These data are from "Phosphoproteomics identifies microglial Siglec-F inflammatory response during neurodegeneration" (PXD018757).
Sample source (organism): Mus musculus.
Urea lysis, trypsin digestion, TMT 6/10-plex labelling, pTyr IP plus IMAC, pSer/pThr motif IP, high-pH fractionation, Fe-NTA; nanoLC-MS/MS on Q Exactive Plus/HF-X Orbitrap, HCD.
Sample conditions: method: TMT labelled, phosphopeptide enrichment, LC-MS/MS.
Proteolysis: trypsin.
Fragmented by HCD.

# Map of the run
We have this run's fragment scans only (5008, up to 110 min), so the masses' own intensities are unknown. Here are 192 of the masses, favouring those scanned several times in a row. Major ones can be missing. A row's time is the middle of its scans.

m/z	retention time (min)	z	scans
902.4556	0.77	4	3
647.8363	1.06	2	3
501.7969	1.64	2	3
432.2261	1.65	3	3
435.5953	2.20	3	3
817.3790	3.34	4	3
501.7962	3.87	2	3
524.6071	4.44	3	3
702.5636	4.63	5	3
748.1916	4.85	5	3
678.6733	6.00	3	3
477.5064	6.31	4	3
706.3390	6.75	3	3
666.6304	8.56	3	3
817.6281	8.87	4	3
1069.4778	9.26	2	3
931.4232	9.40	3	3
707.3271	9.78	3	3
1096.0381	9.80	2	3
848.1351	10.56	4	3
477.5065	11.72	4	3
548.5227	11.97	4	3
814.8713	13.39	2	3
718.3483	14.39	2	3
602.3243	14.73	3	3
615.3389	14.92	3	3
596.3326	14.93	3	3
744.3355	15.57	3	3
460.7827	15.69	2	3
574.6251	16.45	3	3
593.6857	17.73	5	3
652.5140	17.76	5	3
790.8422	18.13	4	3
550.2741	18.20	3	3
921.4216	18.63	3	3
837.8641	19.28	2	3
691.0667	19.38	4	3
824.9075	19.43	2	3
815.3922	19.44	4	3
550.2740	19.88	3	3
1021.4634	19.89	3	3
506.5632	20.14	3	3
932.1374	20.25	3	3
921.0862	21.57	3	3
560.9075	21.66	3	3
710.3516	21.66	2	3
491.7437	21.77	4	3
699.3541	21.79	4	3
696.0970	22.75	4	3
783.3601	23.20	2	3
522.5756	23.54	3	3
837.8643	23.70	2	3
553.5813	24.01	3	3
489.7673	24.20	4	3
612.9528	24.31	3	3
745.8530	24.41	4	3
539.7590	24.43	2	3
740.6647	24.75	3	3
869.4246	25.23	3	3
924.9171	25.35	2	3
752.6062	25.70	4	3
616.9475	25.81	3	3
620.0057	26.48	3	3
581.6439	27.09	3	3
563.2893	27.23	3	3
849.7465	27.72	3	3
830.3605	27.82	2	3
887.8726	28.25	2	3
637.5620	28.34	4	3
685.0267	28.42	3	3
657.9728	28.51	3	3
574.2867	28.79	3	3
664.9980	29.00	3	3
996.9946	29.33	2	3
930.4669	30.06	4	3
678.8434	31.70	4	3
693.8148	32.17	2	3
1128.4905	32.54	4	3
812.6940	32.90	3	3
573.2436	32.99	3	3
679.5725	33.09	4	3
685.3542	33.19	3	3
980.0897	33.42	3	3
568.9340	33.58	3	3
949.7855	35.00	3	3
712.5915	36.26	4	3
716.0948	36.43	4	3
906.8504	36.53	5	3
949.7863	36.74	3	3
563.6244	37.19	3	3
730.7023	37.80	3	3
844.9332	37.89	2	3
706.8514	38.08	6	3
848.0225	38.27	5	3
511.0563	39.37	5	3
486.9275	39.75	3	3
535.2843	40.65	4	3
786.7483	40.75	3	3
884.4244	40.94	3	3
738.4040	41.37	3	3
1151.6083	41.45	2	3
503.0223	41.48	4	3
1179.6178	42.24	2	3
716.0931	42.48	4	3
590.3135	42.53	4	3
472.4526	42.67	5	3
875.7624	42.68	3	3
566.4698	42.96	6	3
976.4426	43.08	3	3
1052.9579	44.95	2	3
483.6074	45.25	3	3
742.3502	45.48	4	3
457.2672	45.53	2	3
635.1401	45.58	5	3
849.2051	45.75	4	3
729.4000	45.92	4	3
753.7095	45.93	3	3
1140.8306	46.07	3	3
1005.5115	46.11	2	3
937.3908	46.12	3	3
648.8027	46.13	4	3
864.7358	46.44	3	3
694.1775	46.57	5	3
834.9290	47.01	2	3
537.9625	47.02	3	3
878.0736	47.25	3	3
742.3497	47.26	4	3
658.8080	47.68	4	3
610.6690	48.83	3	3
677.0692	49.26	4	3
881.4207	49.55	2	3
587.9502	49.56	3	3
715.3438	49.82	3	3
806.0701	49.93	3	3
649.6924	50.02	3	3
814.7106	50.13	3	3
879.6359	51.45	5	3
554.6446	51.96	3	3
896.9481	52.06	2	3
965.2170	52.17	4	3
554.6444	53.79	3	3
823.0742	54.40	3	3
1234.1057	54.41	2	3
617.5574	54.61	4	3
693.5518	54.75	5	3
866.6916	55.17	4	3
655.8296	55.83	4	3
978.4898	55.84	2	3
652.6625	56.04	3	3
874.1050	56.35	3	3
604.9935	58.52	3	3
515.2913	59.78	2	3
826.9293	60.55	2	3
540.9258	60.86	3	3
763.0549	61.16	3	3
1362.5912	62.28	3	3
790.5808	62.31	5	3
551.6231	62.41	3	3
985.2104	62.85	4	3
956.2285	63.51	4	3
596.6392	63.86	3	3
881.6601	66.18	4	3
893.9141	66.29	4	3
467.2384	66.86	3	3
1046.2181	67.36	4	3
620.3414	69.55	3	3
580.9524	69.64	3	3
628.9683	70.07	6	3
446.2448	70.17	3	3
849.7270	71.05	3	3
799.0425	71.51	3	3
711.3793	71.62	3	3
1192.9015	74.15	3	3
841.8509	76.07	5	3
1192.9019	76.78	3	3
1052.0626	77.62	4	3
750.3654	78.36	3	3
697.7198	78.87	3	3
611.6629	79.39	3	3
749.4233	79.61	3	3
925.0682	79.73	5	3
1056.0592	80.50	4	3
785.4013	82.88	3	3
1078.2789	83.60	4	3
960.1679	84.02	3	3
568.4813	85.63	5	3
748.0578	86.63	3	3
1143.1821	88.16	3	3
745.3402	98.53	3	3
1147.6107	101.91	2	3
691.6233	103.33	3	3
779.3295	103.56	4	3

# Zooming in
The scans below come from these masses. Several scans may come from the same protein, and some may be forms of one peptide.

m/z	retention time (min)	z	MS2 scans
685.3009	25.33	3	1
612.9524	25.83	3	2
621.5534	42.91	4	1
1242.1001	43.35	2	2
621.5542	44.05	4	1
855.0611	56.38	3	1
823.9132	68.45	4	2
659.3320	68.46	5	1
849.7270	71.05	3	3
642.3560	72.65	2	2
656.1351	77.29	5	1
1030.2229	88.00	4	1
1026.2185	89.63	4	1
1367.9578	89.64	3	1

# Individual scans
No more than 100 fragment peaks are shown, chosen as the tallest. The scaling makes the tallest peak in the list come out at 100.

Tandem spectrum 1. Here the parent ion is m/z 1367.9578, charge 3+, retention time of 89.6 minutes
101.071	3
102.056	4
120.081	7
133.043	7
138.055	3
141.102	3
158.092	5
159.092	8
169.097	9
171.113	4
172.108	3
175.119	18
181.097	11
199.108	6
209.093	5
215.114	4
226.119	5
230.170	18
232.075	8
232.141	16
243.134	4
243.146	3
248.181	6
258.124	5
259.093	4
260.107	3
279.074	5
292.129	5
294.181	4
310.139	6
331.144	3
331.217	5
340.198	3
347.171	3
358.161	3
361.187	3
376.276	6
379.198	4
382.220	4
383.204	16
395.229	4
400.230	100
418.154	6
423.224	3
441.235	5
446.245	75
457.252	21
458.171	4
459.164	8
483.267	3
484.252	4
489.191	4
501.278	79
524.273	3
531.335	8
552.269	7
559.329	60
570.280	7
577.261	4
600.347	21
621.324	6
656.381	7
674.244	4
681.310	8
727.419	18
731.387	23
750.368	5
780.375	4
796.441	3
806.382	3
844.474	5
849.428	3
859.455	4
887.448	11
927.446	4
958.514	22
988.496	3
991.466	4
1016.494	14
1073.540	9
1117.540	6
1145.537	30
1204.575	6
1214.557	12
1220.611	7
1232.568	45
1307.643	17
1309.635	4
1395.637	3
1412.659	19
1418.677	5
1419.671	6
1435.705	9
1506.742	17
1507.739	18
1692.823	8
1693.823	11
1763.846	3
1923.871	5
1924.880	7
What each peak is:
101.071: Q immonium
102.056: E immonium
120.081: F immonium
133.043: C(cam) immonium
141.102: PA-CO internal
158.092: y1-NH3
159.092: W immonium
169.097: PA internal
171.113: PT-CO internal
175.119: y1
181.097: PT-H2O internal
199.108: PT internal
215.114: y2-NH3
226.119: PAG internal
230.170: cleaved tag
232.075: AC[+57.0215] internal
232.141: y2
243.134: LE internal
258.124: AW internal
259.093: EE internal
260.107: VC[+57.0215] internal
279.074: PT[+79.9663] internal
331.144: VC[+57.0215]A internal
331.217: b1
358.161: EEV internal
382.220: y4-H2O
383.204: y4-NH3
400.230: y4
418.154: C[+57.0215]AW internal
441.235: PTLE internal
446.245: b2
458.171: PAC[+57.0215]E internal
483.267: y5-H2O
484.252: y5-NH3
489.191: C[+57.0215]AWA internal
501.278: y5
531.335: a3
559.329: b3
570.280: PTLEE internal
600.347: y6
656.381: b4
674.244: PAC[+57.0215]EES internal
727.419: b5
731.387: y7
844.474: y8
859.455: a6
887.448: b6
958.514: y9
988.496: a7
1016.494: b7
1073.540: y10
1117.540: a8
1145.537: b8
1204.575: a9
1214.557: b9-H2O
1220.611: y11
1232.568: b9
1307.643: y12
1412.659: b11-H3PO4
1418.677: y13-NH3
1419.671: y13-NH3 iso1
1435.705: y13
1506.742: y14
1507.739: y14 iso1
1692.823: y15
1693.823: y15 iso1
1763.846: y16
1923.871: y17
1924.880: y17 iso1
Leading candidate: [+229.1629]-TDIPAC[+57.0215]EESPT[+79.9663]PTLEEVC[+57.0215]AWAQSFDNLMVTPAGR [strong, 85%]; [+229.1629]-TDIPAC[+57.0215]EESPTPT[+79.9663]LEEVC[+57.0215]AWAQSFDNLMVTPAGR [very weak, 10%]
From: Regulator of G-protein signaling 20 (Rgs20, Q9QZB1)

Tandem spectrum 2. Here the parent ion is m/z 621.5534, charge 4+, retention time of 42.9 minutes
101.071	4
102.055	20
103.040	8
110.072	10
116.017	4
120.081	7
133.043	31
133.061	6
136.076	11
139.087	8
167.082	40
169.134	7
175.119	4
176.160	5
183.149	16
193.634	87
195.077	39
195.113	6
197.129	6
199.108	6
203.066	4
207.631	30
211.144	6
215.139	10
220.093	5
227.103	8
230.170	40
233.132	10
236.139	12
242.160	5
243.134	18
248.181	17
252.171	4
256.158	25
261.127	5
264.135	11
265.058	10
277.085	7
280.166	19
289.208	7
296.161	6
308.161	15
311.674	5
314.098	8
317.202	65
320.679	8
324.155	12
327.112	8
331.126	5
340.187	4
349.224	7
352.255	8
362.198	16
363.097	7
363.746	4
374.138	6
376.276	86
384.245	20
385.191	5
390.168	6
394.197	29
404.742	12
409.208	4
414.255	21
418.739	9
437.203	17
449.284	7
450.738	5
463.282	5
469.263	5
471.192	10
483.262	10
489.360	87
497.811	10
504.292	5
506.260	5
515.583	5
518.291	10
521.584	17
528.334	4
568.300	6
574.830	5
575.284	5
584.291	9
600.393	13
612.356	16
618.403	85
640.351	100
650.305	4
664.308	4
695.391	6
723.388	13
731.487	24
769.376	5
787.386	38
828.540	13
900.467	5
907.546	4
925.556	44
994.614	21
What each peak is:
102.055: E immonium
133.043: C(cam) immonium
230.170: cleaved tag
289.208: a1
317.202: b1
324.155: PPE internal
340.187: PLE internal
363.097: SDC[+57.0215] internal
374.138: PEM[+15.9949] internal
376.276: y1
390.168: EM[+15.9949]L internal
414.255: b2
449.284: y6-H3PO4^2
471.192: PPEM[+15.9949] internal
489.360: y2
497.811: y7-H3PO4^2
600.393: y3-H2O
612.356: a4
618.403: y3
640.351: b4
723.388: b5-CH4SO
731.487: y4
769.376: b5-H2O
787.386: b5
828.540: y5
900.467: b6
994.614: y7-H3PO4
Leading candidate: [+229.1629]-SPPEM[+15.9949]LESDC[+57.0215]PS[+79.9663]PLELK[+229.1629] [very strong, 99%]
From: Dual specificity calcium/calmodulin-dependent 3',5'-cyclic nucleotide phosphodiesterase 1B (Pde1b, Q01065)

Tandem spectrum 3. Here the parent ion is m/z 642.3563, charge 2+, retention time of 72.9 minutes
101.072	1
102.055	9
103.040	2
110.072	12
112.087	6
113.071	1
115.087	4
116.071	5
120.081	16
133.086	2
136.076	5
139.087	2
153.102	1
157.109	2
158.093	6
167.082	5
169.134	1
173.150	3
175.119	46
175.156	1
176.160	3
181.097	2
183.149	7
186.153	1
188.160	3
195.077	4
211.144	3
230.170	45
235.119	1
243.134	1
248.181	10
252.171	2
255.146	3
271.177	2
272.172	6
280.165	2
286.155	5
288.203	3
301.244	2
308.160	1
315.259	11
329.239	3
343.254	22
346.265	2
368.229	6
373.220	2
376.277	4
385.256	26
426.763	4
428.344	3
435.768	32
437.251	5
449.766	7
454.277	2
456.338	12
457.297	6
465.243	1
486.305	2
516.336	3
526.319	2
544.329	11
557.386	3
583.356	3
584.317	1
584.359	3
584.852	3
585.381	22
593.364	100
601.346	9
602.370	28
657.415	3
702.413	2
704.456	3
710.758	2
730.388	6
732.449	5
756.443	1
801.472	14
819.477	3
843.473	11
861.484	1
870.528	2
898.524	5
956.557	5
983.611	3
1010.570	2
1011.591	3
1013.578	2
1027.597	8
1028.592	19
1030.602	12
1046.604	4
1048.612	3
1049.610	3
What each peak is:
102.055: E immonium
112.087: R-NH3 immonium
120.081: F immonium
157.109: y1-H2O
158.093: y1-NH3
175.119: y1
183.149: PL-CO internal
211.144: PL internal
230.170: cleaved tag
243.134: IE internal
271.177: y2-NH3
288.203: y2
315.259: a1
343.254: b1
368.229: y3-NH3
385.256: y3
428.344: a2
454.277: y4-H3PO4
456.338: b2
557.386: a3
585.381: b3
593.364: precursor-H3PO4^2
601.346: y5-H3PO4
704.456: a4
730.388: y6-H3PO4
732.449: b4
801.472: b5-H3PO4
843.473: y7-H3PO4
898.524: b6-H3PO4
Leading candidate: [+229.1629]-LIEFS[+79.9663]PLR [very strong, 99%]
From: N-acetylgalactosamine kinase (Galk2, Q68FH4)

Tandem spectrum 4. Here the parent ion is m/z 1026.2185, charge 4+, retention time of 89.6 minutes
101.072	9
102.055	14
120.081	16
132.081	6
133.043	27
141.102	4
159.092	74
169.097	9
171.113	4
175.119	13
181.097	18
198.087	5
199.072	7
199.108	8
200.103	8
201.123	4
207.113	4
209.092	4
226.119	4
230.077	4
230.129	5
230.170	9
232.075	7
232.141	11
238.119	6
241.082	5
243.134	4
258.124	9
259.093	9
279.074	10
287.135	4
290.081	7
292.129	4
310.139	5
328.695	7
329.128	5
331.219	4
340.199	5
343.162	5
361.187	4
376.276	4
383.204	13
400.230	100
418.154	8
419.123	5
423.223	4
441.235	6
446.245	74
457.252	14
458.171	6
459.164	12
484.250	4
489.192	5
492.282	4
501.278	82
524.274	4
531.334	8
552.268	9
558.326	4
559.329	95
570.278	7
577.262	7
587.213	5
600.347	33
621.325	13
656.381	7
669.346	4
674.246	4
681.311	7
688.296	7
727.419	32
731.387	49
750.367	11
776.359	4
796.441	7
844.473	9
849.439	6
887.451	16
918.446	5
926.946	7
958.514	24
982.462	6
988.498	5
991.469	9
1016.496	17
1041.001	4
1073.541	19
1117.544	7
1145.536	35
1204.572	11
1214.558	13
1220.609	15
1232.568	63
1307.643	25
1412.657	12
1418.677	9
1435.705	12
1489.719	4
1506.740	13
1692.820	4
The same neutral mass as scan 1, in a different charge state and at about the same time. The peaks in common include scan 1's y8, y9, y10, y11, y12, y13, y14 and y15.
What each peak is:
101.072: Q immonium
102.055: E immonium
120.081: F immonium
133.043: C(cam) immonium
141.102: PA-CO internal
159.092: W immonium
169.097: PA internal
171.113: PT-CO internal
175.119: y1
181.097: PT-H2O internal
199.108: PT internal
200.103: AQ internal
201.123: VT internal
226.119: PAG internal
230.077: DN internal
230.129: AW-CO internal
230.170: cleaved tag
232.075: AC[+57.0215] internal
232.141: y2
241.082: EE-H2O internal
243.134: LE internal
258.124: AW internal
259.093: EE internal
279.074: PT[+79.9663] internal
287.135: AQS internal
290.081: C[+57.0215]E internal
329.128: PAC[+57.0215] internal
331.219: b1
343.162: DNL internal
383.204: y4-NH3
400.230: y4
418.154: C[+57.0215]AW internal
419.123: C[+57.0215]EE internal
441.235: PTLE internal
446.245: b2
458.171: PAC[+57.0215]E internal
484.250: y5-NH3
489.192: C[+57.0215]AWA internal
501.278: y5
531.334: a3
559.329: b3
570.278: PTLEE internal
587.213: PAC[+57.0215]EE internal
600.347: y6
656.381: b4
669.346: PTLEEV internal
674.246: PAC[+57.0215]EES internal
727.419: b5
731.387: y7
844.473: y8
887.451: b6
958.514: y9
988.498: a7
1016.496: b7
1073.541: y10
1117.544: a8
1145.536: b8
1204.572: a9
1214.558: b9-H2O
1220.609: y11
1232.568: b9
1307.643: y12
1412.657: b11-H3PO4
1418.677: y13-NH3
1435.705: y13
1489.719: y14-NH3
1506.740: y14
1692.820: y15
Leading candidate: [+229.1629]-TDIPAC[+57.0215]EESPT[+79.9663]PTLEEVC[+57.0215]AWAQSFDNLMVTPAGR [moderate, 80%]; [+229.1629]-TDIPAC[+57.0215]EESPTPT[+79.9663]LEEVC[+57.0215]AWAQSFDNLMVTPAGR [very weak, 10%]
From: Regulator of G-protein signaling 20 (Rgs20, Q9QZB1)

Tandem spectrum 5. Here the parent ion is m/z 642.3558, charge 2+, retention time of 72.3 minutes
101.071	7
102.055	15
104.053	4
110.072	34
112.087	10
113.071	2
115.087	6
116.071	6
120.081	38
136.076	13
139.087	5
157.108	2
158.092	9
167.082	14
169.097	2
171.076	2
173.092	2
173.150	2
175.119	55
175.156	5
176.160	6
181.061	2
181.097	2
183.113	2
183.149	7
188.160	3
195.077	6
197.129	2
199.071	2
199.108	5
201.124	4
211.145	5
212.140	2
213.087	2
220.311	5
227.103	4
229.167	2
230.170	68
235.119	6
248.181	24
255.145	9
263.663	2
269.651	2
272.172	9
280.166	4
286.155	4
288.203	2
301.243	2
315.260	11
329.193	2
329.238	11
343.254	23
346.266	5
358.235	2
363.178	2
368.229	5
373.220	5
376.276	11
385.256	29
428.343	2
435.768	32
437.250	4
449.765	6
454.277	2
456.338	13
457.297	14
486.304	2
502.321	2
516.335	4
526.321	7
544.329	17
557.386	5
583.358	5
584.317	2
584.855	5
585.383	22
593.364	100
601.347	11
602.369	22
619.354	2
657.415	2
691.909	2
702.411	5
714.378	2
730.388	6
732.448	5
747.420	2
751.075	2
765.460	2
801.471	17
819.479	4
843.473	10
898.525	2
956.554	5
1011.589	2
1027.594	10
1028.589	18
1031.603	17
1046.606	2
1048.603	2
The same precursor as scan 3. Shared peaks include that scan's b1, b2, b3, b4, y1, y2 and y3.
What each peak is:
102.055: E immonium
112.087: R-NH3 immonium
120.081: F immonium
157.108: y1-H2O
158.092: y1-NH3
175.119: y1
230.170: cleaved tag
288.203: y2
315.260: a1
343.254: b1
368.229: y3-NH3
385.256: y3
428.343: a2
454.277: y4-H3PO4
456.338: b2
557.386: a3
585.383: b3
593.364: precursor-H3PO4^2
601.347: y5-H3PO4
730.388: y6-H3PO4
732.448: b4
801.471: b5-H3PO4
843.473: y7-H3PO4
898.525: b6-H3PO4
Leading candidate: [+229.1629]-LIEFS[+79.9663]PLR [very strong, 99%]
From: N-acetylgalactosamine kinase (Galk2, Q68FH4)

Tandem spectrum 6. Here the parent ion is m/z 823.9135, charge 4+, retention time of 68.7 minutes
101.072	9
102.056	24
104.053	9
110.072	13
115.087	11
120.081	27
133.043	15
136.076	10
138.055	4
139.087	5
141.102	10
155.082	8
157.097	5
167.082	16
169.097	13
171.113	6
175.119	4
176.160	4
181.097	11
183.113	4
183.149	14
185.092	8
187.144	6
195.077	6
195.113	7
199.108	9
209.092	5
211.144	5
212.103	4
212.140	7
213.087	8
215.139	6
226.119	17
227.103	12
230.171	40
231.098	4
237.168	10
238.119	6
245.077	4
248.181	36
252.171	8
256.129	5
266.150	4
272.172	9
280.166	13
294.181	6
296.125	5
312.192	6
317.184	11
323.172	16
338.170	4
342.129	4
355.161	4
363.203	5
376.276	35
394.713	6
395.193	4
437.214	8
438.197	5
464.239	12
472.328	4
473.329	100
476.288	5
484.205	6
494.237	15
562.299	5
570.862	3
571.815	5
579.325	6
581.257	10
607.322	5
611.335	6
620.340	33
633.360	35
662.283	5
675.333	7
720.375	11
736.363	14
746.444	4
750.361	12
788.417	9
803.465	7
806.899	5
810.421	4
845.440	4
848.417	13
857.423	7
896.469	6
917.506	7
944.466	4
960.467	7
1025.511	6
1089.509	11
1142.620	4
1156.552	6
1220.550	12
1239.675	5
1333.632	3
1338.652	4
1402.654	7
What each peak is:
101.072: Q immonium
102.056: E immonium
104.053: M immonium
133.043: C(cam) immonium
230.171: cleaved tag
237.168: y2^2
294.181: PIT-H2O internal
312.192: PIT internal
317.184: y3^2
323.172: PPQ internal
376.276: y1
437.214: PPQN internal
464.239: b2
473.329: y2
494.237: PPQNG internal
571.815: y8^2
607.322: PPQNGL internal
611.335: b4-CH4SO
620.340: y9^2
633.360: y3
675.333: b4
746.444: y4
788.417: b5
803.465: y5
845.440: b6
896.469: b7-CH4SO
917.506: y6
960.467: b7
1025.511: b8-CH4SO
1089.509: b8
1142.620: y8
1156.552: b9-CH4SO
1220.550: b9
1239.675: y9
1333.632: b10
1402.654: b11-H3PO4
Leading candidate: [+229.1629]-SM[+15.9949]PNLGDEMLS[+79.9663]PITLEPPQNGLC[+57.0215]PK[+229.1629] [very strong, 98%]
From: Sorbin and SH3 domain-containing protein 2 (Sorbs2, Q3UTJ2)

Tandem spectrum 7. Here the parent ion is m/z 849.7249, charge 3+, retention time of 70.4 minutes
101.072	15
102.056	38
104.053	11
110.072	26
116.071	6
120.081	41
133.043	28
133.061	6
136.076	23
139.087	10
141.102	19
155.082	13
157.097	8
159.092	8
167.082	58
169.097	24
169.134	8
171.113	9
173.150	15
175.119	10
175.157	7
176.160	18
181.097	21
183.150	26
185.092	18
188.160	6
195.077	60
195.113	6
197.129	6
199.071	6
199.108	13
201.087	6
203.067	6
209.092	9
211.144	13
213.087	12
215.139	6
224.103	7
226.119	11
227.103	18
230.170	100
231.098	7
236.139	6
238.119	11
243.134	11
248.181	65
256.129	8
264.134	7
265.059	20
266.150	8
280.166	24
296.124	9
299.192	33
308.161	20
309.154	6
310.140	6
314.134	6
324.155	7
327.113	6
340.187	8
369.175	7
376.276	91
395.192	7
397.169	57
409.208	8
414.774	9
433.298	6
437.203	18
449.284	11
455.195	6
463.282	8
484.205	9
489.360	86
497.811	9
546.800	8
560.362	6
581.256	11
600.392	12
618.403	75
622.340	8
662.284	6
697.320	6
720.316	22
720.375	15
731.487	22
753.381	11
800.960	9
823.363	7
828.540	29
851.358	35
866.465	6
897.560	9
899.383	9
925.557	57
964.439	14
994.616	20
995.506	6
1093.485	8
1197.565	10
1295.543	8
Compared with scan 2, the neutral mass is about 63.97 Da heavier. The peaks in common include scan 2's y1, y2, y3, y4 and y5. Shifted by that mass: scan 2's b5 to 851.358, b6 to 964.439.
What each peak is:
102.056: E immonium
104.053: M immonium
133.043: C(cam) immonium
230.170: cleaved tag
324.155: PPE internal
340.187: PLE internal
369.175: a1
376.276: y1
397.169: b1
414.774: y5^2
449.284: y6-H3PO4^2
455.195: PPEM internal
489.360: y2
497.811: y7-H3PO4^2
546.800: y7^2
600.392: y3-H2O
618.403: y3
622.340: b4-H3PO4
697.320: PPEMLE internal
720.316: b4
731.487: y4
753.381: b5-H3PO4
823.363: a5
828.540: y5
851.358: b5
866.465: b6-H3PO4
897.560: y6-H3PO4
964.439: b6
994.616: y7-H3PO4
995.506: b7-H3PO4
1093.485: b7
1197.565: b9-H3PO4
1295.543: b9
Leading candidate: [+229.1629]-S[+79.9663]PPEMLESDC[+57.0215]PS[+79.9663]PLELK[+229.1629] [very strong, 99%]
From: Dual specificity calcium/calmodulin-dependent 3',5'-cyclic nucleotide phosphodiesterase 1B (Pde1b, Q01065)

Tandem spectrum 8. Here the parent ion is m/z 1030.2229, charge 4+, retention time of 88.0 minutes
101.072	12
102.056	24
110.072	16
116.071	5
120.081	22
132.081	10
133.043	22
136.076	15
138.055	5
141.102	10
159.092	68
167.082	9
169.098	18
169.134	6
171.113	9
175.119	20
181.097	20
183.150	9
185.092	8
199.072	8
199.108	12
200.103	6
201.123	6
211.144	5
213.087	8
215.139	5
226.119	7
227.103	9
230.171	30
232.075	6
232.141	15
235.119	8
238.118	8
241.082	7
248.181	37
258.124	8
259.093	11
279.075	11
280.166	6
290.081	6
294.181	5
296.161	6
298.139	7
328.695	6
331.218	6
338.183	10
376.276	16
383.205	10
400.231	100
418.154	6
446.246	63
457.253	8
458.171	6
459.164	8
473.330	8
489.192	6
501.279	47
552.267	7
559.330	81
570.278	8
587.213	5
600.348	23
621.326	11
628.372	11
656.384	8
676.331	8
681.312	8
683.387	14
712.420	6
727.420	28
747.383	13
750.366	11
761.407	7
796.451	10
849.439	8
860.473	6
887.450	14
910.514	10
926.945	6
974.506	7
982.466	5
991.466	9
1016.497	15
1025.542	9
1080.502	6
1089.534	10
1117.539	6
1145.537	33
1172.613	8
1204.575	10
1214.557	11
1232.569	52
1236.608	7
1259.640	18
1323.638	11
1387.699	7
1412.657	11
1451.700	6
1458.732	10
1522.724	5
Against scan 1, this peptide measures about 16.01 Da heavier. Recurring here: scan 1's b7, b8, b9, y1, y2, y4, y5 and y6. Shifted by that mass: that scan's y7 to 747.383, y8 to 860.473, y9 to 974.506, y10 to 1089.534, y11 to 1236.608.
What each peak is:
101.072: Q immonium
102.056: E immonium
120.081: F immonium
133.043: C(cam) immonium
141.102: PA-CO internal
159.092: W immonium
167.082: SP-H2O internal
169.098: PA internal
171.113: PT-CO internal
175.119: y1
181.097: PT-H2O internal
183.150: IP-CO internal
185.092: SP internal
199.108: PT internal
200.103: AQ internal
201.123: VT internal
211.144: IP internal
215.139: TL internal
226.119: PAG internal
230.171: cleaved tag
232.075: AC[+57.0215] internal
232.141: y2
241.082: EE-H2O internal
258.124: AW internal
259.093: EE internal
279.075: PT[+79.9663] internal
290.081: C[+57.0215]E internal
331.218: b1
383.205: y4-NH3
400.231: y4
418.154: C[+57.0215]AW internal
446.246: b2
458.171: PAC[+57.0215]E internal
489.192: C[+57.0215]AWA internal
501.279: y5
559.330: b3
570.278: PTLEE internal
587.213: PAC[+57.0215]EE internal
600.348: y6
656.384: b4
683.387: y7-CH4SO
727.420: b5
747.383: y7
860.473: y8
887.450: b6
910.514: y9-CH4SO
974.506: y9
1016.497: b7
1025.542: y10-CH4SO
1089.534: y10
1117.539: a8
1145.537: b8
1172.613: y11-CH4SO
1204.575: a9
1214.557: b9-H2O
1232.569: b9
1236.608: y11
1259.640: y12-CH4SO
1323.638: y12
1387.699: y13-CH4SO
1412.657: b11-H3PO4
1451.700: y13
1458.732: y14-CH4SO
1522.724: y14
Leading candidate: [+229.1629]-TDIPAC[+57.0215]EESPT[+79.9663]PTLEEVC[+57.0215]AWAQSFDNLM[+15.9949]VTPAGR [moderate, 80%]; [+229.1629]-TDIPAC[+57.0215]EESPTPT[+79.9663]LEEVC[+57.0215]AWAQSFDNLM[+15.9949]VTPAGR [very weak, 15%]
From: Regulator of G-protein signaling 20 (Rgs20, Q9QZB1)

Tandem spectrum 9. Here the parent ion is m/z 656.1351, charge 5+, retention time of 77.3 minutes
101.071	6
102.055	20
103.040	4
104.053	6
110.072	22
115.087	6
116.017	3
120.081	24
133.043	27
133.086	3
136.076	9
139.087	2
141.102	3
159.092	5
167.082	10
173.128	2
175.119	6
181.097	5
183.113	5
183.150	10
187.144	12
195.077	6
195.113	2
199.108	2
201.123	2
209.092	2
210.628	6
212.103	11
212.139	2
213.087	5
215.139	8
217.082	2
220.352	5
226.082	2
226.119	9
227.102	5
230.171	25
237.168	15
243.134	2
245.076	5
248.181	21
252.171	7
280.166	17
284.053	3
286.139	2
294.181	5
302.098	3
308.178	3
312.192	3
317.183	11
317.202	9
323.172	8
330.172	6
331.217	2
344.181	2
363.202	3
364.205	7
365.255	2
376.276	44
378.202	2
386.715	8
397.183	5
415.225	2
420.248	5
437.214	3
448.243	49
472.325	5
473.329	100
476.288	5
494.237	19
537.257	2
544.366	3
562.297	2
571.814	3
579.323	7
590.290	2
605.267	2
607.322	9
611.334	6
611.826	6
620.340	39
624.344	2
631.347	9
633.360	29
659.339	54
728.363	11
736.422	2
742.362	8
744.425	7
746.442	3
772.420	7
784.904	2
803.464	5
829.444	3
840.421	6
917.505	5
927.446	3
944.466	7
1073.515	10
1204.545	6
Against scan 6, this peptide measures about 15.99 Da lighter. Shared peaks include scan 6's y2^2, y3, y3^2, y4, y5, y6, y8^2 and y9^2. Moved by the same mass: scan 6's b2 to 448.243, b4 to 659.339, b5 to 772.420, b6 to 829.444, b7 to 944.466.
What each peak is:
101.071: Q immonium
102.055: E immonium
104.053: M immonium
133.043: C(cam) immonium
187.144: IT-CO internal
195.113: PP internal
199.108: EP-CO internal
209.092: EP-H2O internal
212.103: PN internal
215.139: IT internal
217.082: DE-CO internal
226.119: PQ internal
227.102: EP internal
230.171: cleaved tag
237.168: y2^2
243.134: LE internal
245.076: DE internal
286.139: LGD internal
294.181: PIT-H2O internal
302.098: GDE internal
312.192: PIT internal
317.183: y3^2
317.202: b1
323.172: PPQ internal
344.181: TLE internal
376.276: y1
397.183: PQNG internal
420.248: a2
437.214: PPQN internal
448.243: b2
473.329: y2
494.237: PPQNG internal
571.814: y8^2
607.322: PPQNGL internal
611.826: y9-NH3^2
620.340: y9^2
631.347: a4
633.360: y3
659.339: b4
744.425: a5
746.442: y4
772.420: b5
803.464: y5
829.444: b6
917.505: y6
927.446: b7-NH3
944.466: b7
1073.515: b8
1204.545: b9
Leading candidate: [+229.1629]-SMPNLGDEMLS[+79.9663]PITLEPPQNGLC[+57.0215]PK[+229.1629] [strong, 95%]
From: Sorbin and SH3 domain-containing protein 2 (Sorbs2, Q3UTJ2)

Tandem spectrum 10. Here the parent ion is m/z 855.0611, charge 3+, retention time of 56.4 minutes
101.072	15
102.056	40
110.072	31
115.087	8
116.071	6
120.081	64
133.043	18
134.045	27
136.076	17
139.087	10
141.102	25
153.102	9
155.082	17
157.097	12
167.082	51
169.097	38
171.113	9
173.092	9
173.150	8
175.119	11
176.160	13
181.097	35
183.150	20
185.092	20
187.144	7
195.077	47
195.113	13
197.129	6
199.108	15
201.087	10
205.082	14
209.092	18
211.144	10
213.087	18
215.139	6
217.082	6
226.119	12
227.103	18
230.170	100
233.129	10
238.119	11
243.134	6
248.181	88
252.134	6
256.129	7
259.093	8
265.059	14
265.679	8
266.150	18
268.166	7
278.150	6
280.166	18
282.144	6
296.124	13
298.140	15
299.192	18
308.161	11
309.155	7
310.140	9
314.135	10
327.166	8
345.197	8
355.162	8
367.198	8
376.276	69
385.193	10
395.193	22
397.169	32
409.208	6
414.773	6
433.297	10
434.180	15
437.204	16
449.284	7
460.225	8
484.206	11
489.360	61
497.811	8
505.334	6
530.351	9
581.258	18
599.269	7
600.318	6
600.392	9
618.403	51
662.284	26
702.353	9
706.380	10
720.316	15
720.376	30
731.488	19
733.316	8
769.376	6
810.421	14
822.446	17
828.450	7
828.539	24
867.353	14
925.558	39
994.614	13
Relative to scan 2, this peptide measures about 79.98 Da heavier. The peaks in common include scan 2's y1, y2, y3, y4 and y5. Moved by the same mass: scan 2's b1 to 397.169, b4 to 720.316, b5 to 867.353.
What each peak is:
102.056: E immonium
133.043: C(cam) immonium
230.170: cleaved tag
376.276: y1
397.169: b1
414.773: y5^2
449.284: y6-H3PO4^2
489.360: y2
497.811: y7-H3PO4^2
600.392: y3-H2O
618.403: y3
720.316: b4
731.488: y4
769.376: b5-H3PO4
828.539: y5
867.353: b5
994.614: y7-H3PO4
Leading candidate: [+229.1629]-S[+79.9663]PPEM[+15.9949]LESDC[+57.0215]PS[+79.9663]PLELK[+229.1629] [very strong, 98%]
From: Dual specificity calcium/calmodulin-dependent 3',5'-cyclic nucleotide phosphodiesterase 1B (Pde1b, Q01065)

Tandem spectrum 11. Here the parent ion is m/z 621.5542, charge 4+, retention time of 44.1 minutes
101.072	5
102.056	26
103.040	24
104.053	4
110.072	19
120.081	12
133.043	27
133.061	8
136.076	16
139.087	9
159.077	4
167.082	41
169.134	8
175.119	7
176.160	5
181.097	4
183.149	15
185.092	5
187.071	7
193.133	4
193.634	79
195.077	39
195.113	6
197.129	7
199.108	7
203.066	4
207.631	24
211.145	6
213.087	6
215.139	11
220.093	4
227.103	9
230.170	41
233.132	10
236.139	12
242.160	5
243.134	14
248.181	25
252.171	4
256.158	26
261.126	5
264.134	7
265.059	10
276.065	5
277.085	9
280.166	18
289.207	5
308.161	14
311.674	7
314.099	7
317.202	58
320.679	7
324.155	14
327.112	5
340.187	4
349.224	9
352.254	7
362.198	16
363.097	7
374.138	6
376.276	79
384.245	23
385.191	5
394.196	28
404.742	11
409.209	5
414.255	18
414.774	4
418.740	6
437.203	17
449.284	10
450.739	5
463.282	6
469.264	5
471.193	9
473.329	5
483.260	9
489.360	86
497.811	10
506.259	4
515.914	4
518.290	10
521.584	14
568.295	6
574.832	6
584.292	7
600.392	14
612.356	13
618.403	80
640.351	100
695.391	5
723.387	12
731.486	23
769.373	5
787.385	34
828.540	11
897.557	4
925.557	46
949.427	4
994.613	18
The same precursor as scan 2. Shared peaks include scan 2's b2, b4, b5, y1, y2, y3, y4 and y5.
What each peak is:
102.056: E immonium
104.053: M immonium
133.043: C(cam) immonium
230.170: cleaved tag
289.207: a1
317.202: b1
324.155: PPE internal
340.187: PLE internal
363.097: SDC[+57.0215] internal
374.138: PEM[+15.9949] internal
376.276: y1
414.255: b2
414.774: y5^2
449.284: y6-H3PO4^2
471.193: PPEM[+15.9949] internal
489.360: y2
497.811: y7-H3PO4^2
600.392: y3-H2O
612.356: a4
618.403: y3
640.351: b4
723.387: b5-CH4SO
731.486: y4
769.373: b5-H2O
787.385: b5
828.540: y5
897.557: y6-H3PO4
994.613: y7-H3PO4
Leading candidate: [+229.1629]-SPPEM[+15.9949]LESDC[+57.0215]PS[+79.9663]PLELK[+229.1629] [very strong, 99%]
From: Dual specificity calcium/calmodulin-dependent 3',5'-cyclic nucleotide phosphodiesterase 1B (Pde1b, Q01065)

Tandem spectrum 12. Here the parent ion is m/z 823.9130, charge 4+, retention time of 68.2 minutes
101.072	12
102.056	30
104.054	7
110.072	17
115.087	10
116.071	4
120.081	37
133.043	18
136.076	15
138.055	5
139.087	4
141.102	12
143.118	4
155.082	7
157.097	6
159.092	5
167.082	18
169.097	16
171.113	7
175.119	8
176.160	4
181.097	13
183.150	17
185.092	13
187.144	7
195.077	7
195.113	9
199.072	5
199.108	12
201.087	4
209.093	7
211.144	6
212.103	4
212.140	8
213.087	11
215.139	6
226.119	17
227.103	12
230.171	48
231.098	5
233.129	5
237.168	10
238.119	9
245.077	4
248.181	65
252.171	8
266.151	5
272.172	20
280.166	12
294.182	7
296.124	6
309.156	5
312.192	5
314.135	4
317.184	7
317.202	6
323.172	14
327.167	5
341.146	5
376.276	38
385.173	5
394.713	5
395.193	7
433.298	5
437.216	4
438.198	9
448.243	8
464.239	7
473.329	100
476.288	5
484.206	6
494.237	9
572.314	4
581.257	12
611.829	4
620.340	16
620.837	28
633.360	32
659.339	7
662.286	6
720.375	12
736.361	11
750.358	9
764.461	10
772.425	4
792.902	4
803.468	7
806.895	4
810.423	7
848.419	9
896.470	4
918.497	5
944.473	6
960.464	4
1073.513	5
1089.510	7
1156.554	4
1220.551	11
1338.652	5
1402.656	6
The same precursor as scan 6. A modification may sit on another residue here, which would move the fragments between the two sites. Recurring here: that scan's b9, y1, y2, y2^2, y3, y3^2, y5 and y9^2.
What each peak is:
101.072: Q immonium
102.056: E immonium
104.054: M immonium
133.043: C(cam) immonium
230.171: cleaved tag
237.168: y2^2
294.182: PIT-H2O internal
312.192: PIT internal
317.184: y3^2
317.202: b1
323.172: PPQ internal
376.276: y1
437.216: PPQN internal
448.243: b2
473.329: y2
494.237: PPQNG internal
611.829: y9-NH3^2
620.340: y9^2
633.360: y3
659.339: b4
772.425: b5
803.468: y5
944.473: b7
1073.513: b8
1156.554: b9-CH4SO
1220.551: b9
1402.656: b11-H3PO4
Leading candidate: [+229.1629]-SMPNLGDEM[+15.9949]LS[+79.9663]PITLEPPQNGLC[+57.0215]PK[+229.1629] [very strong, 98%]
From: Sorbin and SH3 domain-containing protein 2 (Sorbs2, Q3UTJ2)

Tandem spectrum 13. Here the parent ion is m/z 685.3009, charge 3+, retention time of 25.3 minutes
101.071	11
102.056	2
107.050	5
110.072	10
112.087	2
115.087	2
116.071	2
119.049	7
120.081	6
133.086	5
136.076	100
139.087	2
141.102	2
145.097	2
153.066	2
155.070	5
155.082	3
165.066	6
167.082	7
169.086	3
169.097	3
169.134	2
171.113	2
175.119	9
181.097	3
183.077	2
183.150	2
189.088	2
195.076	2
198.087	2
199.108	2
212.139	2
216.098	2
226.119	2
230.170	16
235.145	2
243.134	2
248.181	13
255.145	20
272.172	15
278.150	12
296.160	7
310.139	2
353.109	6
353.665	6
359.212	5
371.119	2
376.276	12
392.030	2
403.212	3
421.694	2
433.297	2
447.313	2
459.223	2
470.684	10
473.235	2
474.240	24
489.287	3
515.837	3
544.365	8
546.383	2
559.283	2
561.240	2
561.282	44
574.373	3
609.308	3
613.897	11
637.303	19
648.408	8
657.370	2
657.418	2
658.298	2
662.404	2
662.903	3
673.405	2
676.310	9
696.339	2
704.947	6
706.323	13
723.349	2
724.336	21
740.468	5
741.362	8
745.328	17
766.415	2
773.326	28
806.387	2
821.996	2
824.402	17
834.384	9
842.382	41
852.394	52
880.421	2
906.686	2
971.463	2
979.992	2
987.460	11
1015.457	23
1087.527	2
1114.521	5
What each peak is:
101.071: Q immonium
102.056: E immonium
112.087: R-NH3 immonium
136.076: Y immonium
175.119: y1
198.087: SQ-H2O internal
216.098: SQ internal
230.170: cleaved tag
255.145: y2-NH3
272.172: y2
359.212: b1
403.212: y3
421.694: y8-H3PO4^2
470.684: y8^2
474.240: b2
561.282: y5
609.308: a3
637.303: b3
658.298: y6-H2O
676.310: y6
696.339: a4
706.323: b4-H2O
724.336: b4
745.328: y7-H3PO4
824.402: a5
834.384: b5-H2O
842.382: y8-H3PO4
852.394: b5
987.460: a6
1015.457: b6
1114.521: b7
Leading candidate: [+229.1629]-EDYSQYVPS[+79.9663]DGTMPR [very strong, 99%]
From: Regulating synaptic membrane exocytosis protein 2 (Rims2, Q9EQZ7)

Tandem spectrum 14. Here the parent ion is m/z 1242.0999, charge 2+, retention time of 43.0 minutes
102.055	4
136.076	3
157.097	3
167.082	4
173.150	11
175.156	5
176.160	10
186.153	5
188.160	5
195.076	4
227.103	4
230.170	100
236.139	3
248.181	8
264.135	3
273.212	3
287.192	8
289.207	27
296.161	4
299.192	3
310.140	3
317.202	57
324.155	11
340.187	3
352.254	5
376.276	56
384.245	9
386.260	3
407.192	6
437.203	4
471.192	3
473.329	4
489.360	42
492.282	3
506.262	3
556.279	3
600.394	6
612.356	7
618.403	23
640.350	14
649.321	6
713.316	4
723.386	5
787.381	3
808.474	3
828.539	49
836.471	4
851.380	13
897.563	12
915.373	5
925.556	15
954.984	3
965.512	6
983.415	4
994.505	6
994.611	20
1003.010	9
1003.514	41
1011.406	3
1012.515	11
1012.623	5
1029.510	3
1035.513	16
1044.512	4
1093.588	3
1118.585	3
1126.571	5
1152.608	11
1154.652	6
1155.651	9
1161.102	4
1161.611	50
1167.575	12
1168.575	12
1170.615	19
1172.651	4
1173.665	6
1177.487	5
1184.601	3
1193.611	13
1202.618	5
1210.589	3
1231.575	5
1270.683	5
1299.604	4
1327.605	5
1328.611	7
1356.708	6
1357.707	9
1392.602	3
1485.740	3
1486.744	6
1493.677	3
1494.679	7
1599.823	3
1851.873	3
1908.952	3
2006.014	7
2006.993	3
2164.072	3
The same neutral mass as scan 2, at another charge and at about the same time. The peaks in common include scan 2's b1, b4, b5, y1, y2, y3 and y5.
What each peak is:
102.055: E immonium
230.170: cleaved tag
289.207: a1
317.202: b1
324.155: PPE internal
340.187: PLE internal
376.276: y1
386.260: a2
471.192: PPEM[+15.9949] internal
489.360: y2
600.394: y3-H2O
612.356: a4
618.403: y3
640.350: b4
713.316: PPEM[+15.9949]LE internal
723.386: b5-CH4SO
787.381: b5
828.539: y5
836.471: b6-CH4SO
897.563: y6-H3PO4
965.512: b7-CH4SO
994.611: y7-H3PO4
1029.510: b7
1154.652: y8-H3PO4
1155.651: y8-H3PO4 iso1
1167.575: b9-CH4SO
1168.575: b9-CH4SO iso1
1231.575: b9
1327.605: b10-CH4SO
1328.611: b10-CH4SO iso1
1356.708: y10-H3PO4
1357.707: y10-H3PO4 iso1
1485.740: y11-H3PO4
Leading candidate: [+229.1629]-SPPEM[+15.9949]LESDC[+57.0215]PS[+79.9663]PLELK[+229.1629] [strong, 95%]
From: Dual specificity calcium/calmodulin-dependent 3',5'-cyclic nucleotide phosphodiesterase 1B (Pde1b, Q01065)

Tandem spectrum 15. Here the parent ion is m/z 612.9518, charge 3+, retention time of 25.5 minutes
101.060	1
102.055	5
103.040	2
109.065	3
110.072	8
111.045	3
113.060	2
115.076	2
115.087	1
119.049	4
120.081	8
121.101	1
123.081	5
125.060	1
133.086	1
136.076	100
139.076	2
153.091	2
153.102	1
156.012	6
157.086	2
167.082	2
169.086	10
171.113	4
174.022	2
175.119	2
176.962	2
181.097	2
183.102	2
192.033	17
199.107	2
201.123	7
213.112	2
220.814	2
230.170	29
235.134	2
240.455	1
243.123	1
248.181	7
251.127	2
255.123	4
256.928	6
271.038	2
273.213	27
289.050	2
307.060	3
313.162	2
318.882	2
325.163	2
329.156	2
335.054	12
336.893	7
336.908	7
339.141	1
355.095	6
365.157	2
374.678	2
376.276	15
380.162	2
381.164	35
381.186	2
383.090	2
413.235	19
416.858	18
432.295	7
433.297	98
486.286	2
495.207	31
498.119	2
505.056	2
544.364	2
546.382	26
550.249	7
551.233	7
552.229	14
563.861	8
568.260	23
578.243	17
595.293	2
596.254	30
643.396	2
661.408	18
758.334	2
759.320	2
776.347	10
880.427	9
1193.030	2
What each peak is: -
Leading candidate: none found

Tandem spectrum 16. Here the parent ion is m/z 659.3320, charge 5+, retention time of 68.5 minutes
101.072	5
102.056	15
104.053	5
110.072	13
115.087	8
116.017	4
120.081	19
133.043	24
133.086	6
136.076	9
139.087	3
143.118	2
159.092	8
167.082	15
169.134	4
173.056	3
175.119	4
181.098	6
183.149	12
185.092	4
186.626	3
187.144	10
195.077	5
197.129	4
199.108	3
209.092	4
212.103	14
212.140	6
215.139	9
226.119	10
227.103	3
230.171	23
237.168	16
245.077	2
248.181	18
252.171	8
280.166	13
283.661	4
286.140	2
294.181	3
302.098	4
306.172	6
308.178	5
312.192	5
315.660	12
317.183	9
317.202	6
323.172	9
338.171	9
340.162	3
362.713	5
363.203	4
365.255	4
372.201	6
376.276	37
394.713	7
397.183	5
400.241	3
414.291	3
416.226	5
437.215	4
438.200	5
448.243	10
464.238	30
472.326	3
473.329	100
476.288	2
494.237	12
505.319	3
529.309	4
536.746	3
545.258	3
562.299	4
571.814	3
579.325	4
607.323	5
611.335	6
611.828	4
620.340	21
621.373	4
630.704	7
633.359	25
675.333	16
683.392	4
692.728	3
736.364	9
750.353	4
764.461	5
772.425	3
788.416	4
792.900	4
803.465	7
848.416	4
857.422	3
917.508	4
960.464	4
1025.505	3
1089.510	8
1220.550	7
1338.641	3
Same neutral mass as scan 12, at another charge and at about the same time. A modification may sit on another residue here, which would move the fragments between the two sites. Shared peaks include that scan's b9, y1, y2, y2^2, y3, y3^2, y5 and y9^2.
What each peak is:
101.072: Q immonium
102.056: E immonium
104.053: M immonium
133.043: C(cam) immonium
230.171: cleaved tag
237.168: y2^2
286.140: LGD internal
294.181: PIT-H2O internal
302.098: GDE internal
312.192: PIT internal
317.183: y3^2
317.202: b1
323.172: PPQ internal
340.162: PQN internal
376.276: y1
397.183: PQNG internal
400.241: b2-CH4SO
437.215: PPQN internal
464.238: b2
473.329: y2
494.237: PPQNG internal
571.814: y8^2
607.323: PPQNGL internal
611.335: b4-CH4SO
611.828: y9-NH3^2
620.340: y9^2
633.359: y3
675.333: b4
788.416: b5
803.465: y5
917.508: y6
960.464: b7
1025.505: b8-CH4SO
1089.510: b8
1220.550: b9
Leading candidate: [+229.1629]-SM[+15.9949]PNLGDEMLS[+79.9663]PITLEPPQNGLC[+57.0215]PK[+229.1629] [strong, 95%]
From: Sorbin and SH3 domain-containing protein 2 (Sorbs2, Q3UTJ2)

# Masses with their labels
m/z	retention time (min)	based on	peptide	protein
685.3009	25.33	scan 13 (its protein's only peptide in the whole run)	[+229.1629]-EDYSQYVPS[+79.9663]DGTMPR	Rims2 (rests on one peptide)
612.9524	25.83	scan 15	no label	-
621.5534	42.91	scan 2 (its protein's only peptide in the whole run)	[+229.1629]-SPPEM[+15.9949]LESDC[+57.0215]PS[+79.9663]PLELK[+229.1629]	Pde1b (rests on one peptide)
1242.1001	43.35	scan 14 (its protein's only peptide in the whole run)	[+229.1629]-SPPEM[+15.9949]LESDC[+57.0215]PS[+79.9663]PLELK[+229.1629]	Pde1b (rests on one peptide)
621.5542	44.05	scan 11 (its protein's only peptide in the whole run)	[+229.1629]-SPPEM[+15.9949]LESDC[+57.0215]PS[+79.9663]PLELK[+229.1629]	Pde1b (rests on one peptide)
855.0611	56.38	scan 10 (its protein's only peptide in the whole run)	[+229.1629]-S[+79.9663]PPEM[+15.9949]LESDC[+57.0215]PS[+79.9663]PLELK[+229.1629]	Pde1b (rests on one peptide)
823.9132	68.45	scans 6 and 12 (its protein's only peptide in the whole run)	[+229.1629]-SM[+15.9949]PNLGDEMLS[+79.9663]PITLEPPQNGLC[+57.0215]PK[+229.1629]	Sorbs2 (rests on one peptide)
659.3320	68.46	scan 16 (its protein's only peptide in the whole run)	[+229.1629]-SM[+15.9949]PNLGDEMLS[+79.9663]PITLEPPQNGLC[+57.0215]PK[+229.1629]	Sorbs2 (rests on one peptide)
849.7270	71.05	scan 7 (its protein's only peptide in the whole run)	[+229.1629]-S[+79.9663]PPEMLESDC[+57.0215]PS[+79.9663]PLELK[+229.1629]	Pde1b (rests on one peptide)
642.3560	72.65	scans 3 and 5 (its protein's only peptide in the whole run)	[+229.1629]-LIEFS[+79.9663]PLR	Galk2 (rests on one peptide)
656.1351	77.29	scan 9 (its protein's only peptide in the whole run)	[+229.1629]-SMPNLGDEMLS[+79.9663]PITLEPPQNGLC[+57.0215]PK[+229.1629]	Sorbs2 (rests on one peptide)
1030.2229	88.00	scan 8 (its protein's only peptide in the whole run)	[+229.1629]-TDIPAC[+57.0215]EESPT[+79.9663]PTLEEVC[+57.0215]AWAQSFDNLM[+15.9949]VTPAGR (site uncertain)	Rgs20 (rests on one peptide)
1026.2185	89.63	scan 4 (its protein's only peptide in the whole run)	[+229.1629]-TDIPAC[+57.0215]EESPT[+79.9663]PTLEEVC[+57.0215]AWAQSFDNLMVTPAGR (site uncertain)	Rgs20 (rests on one peptide)
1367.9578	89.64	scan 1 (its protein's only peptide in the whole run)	[+229.1629]-TDIPAC[+57.0215]EESPT[+79.9663]PTLEEVC[+57.0215]AWAQSFDNLMVTPAGR (site uncertain)	Rgs20 (rests on one peptide)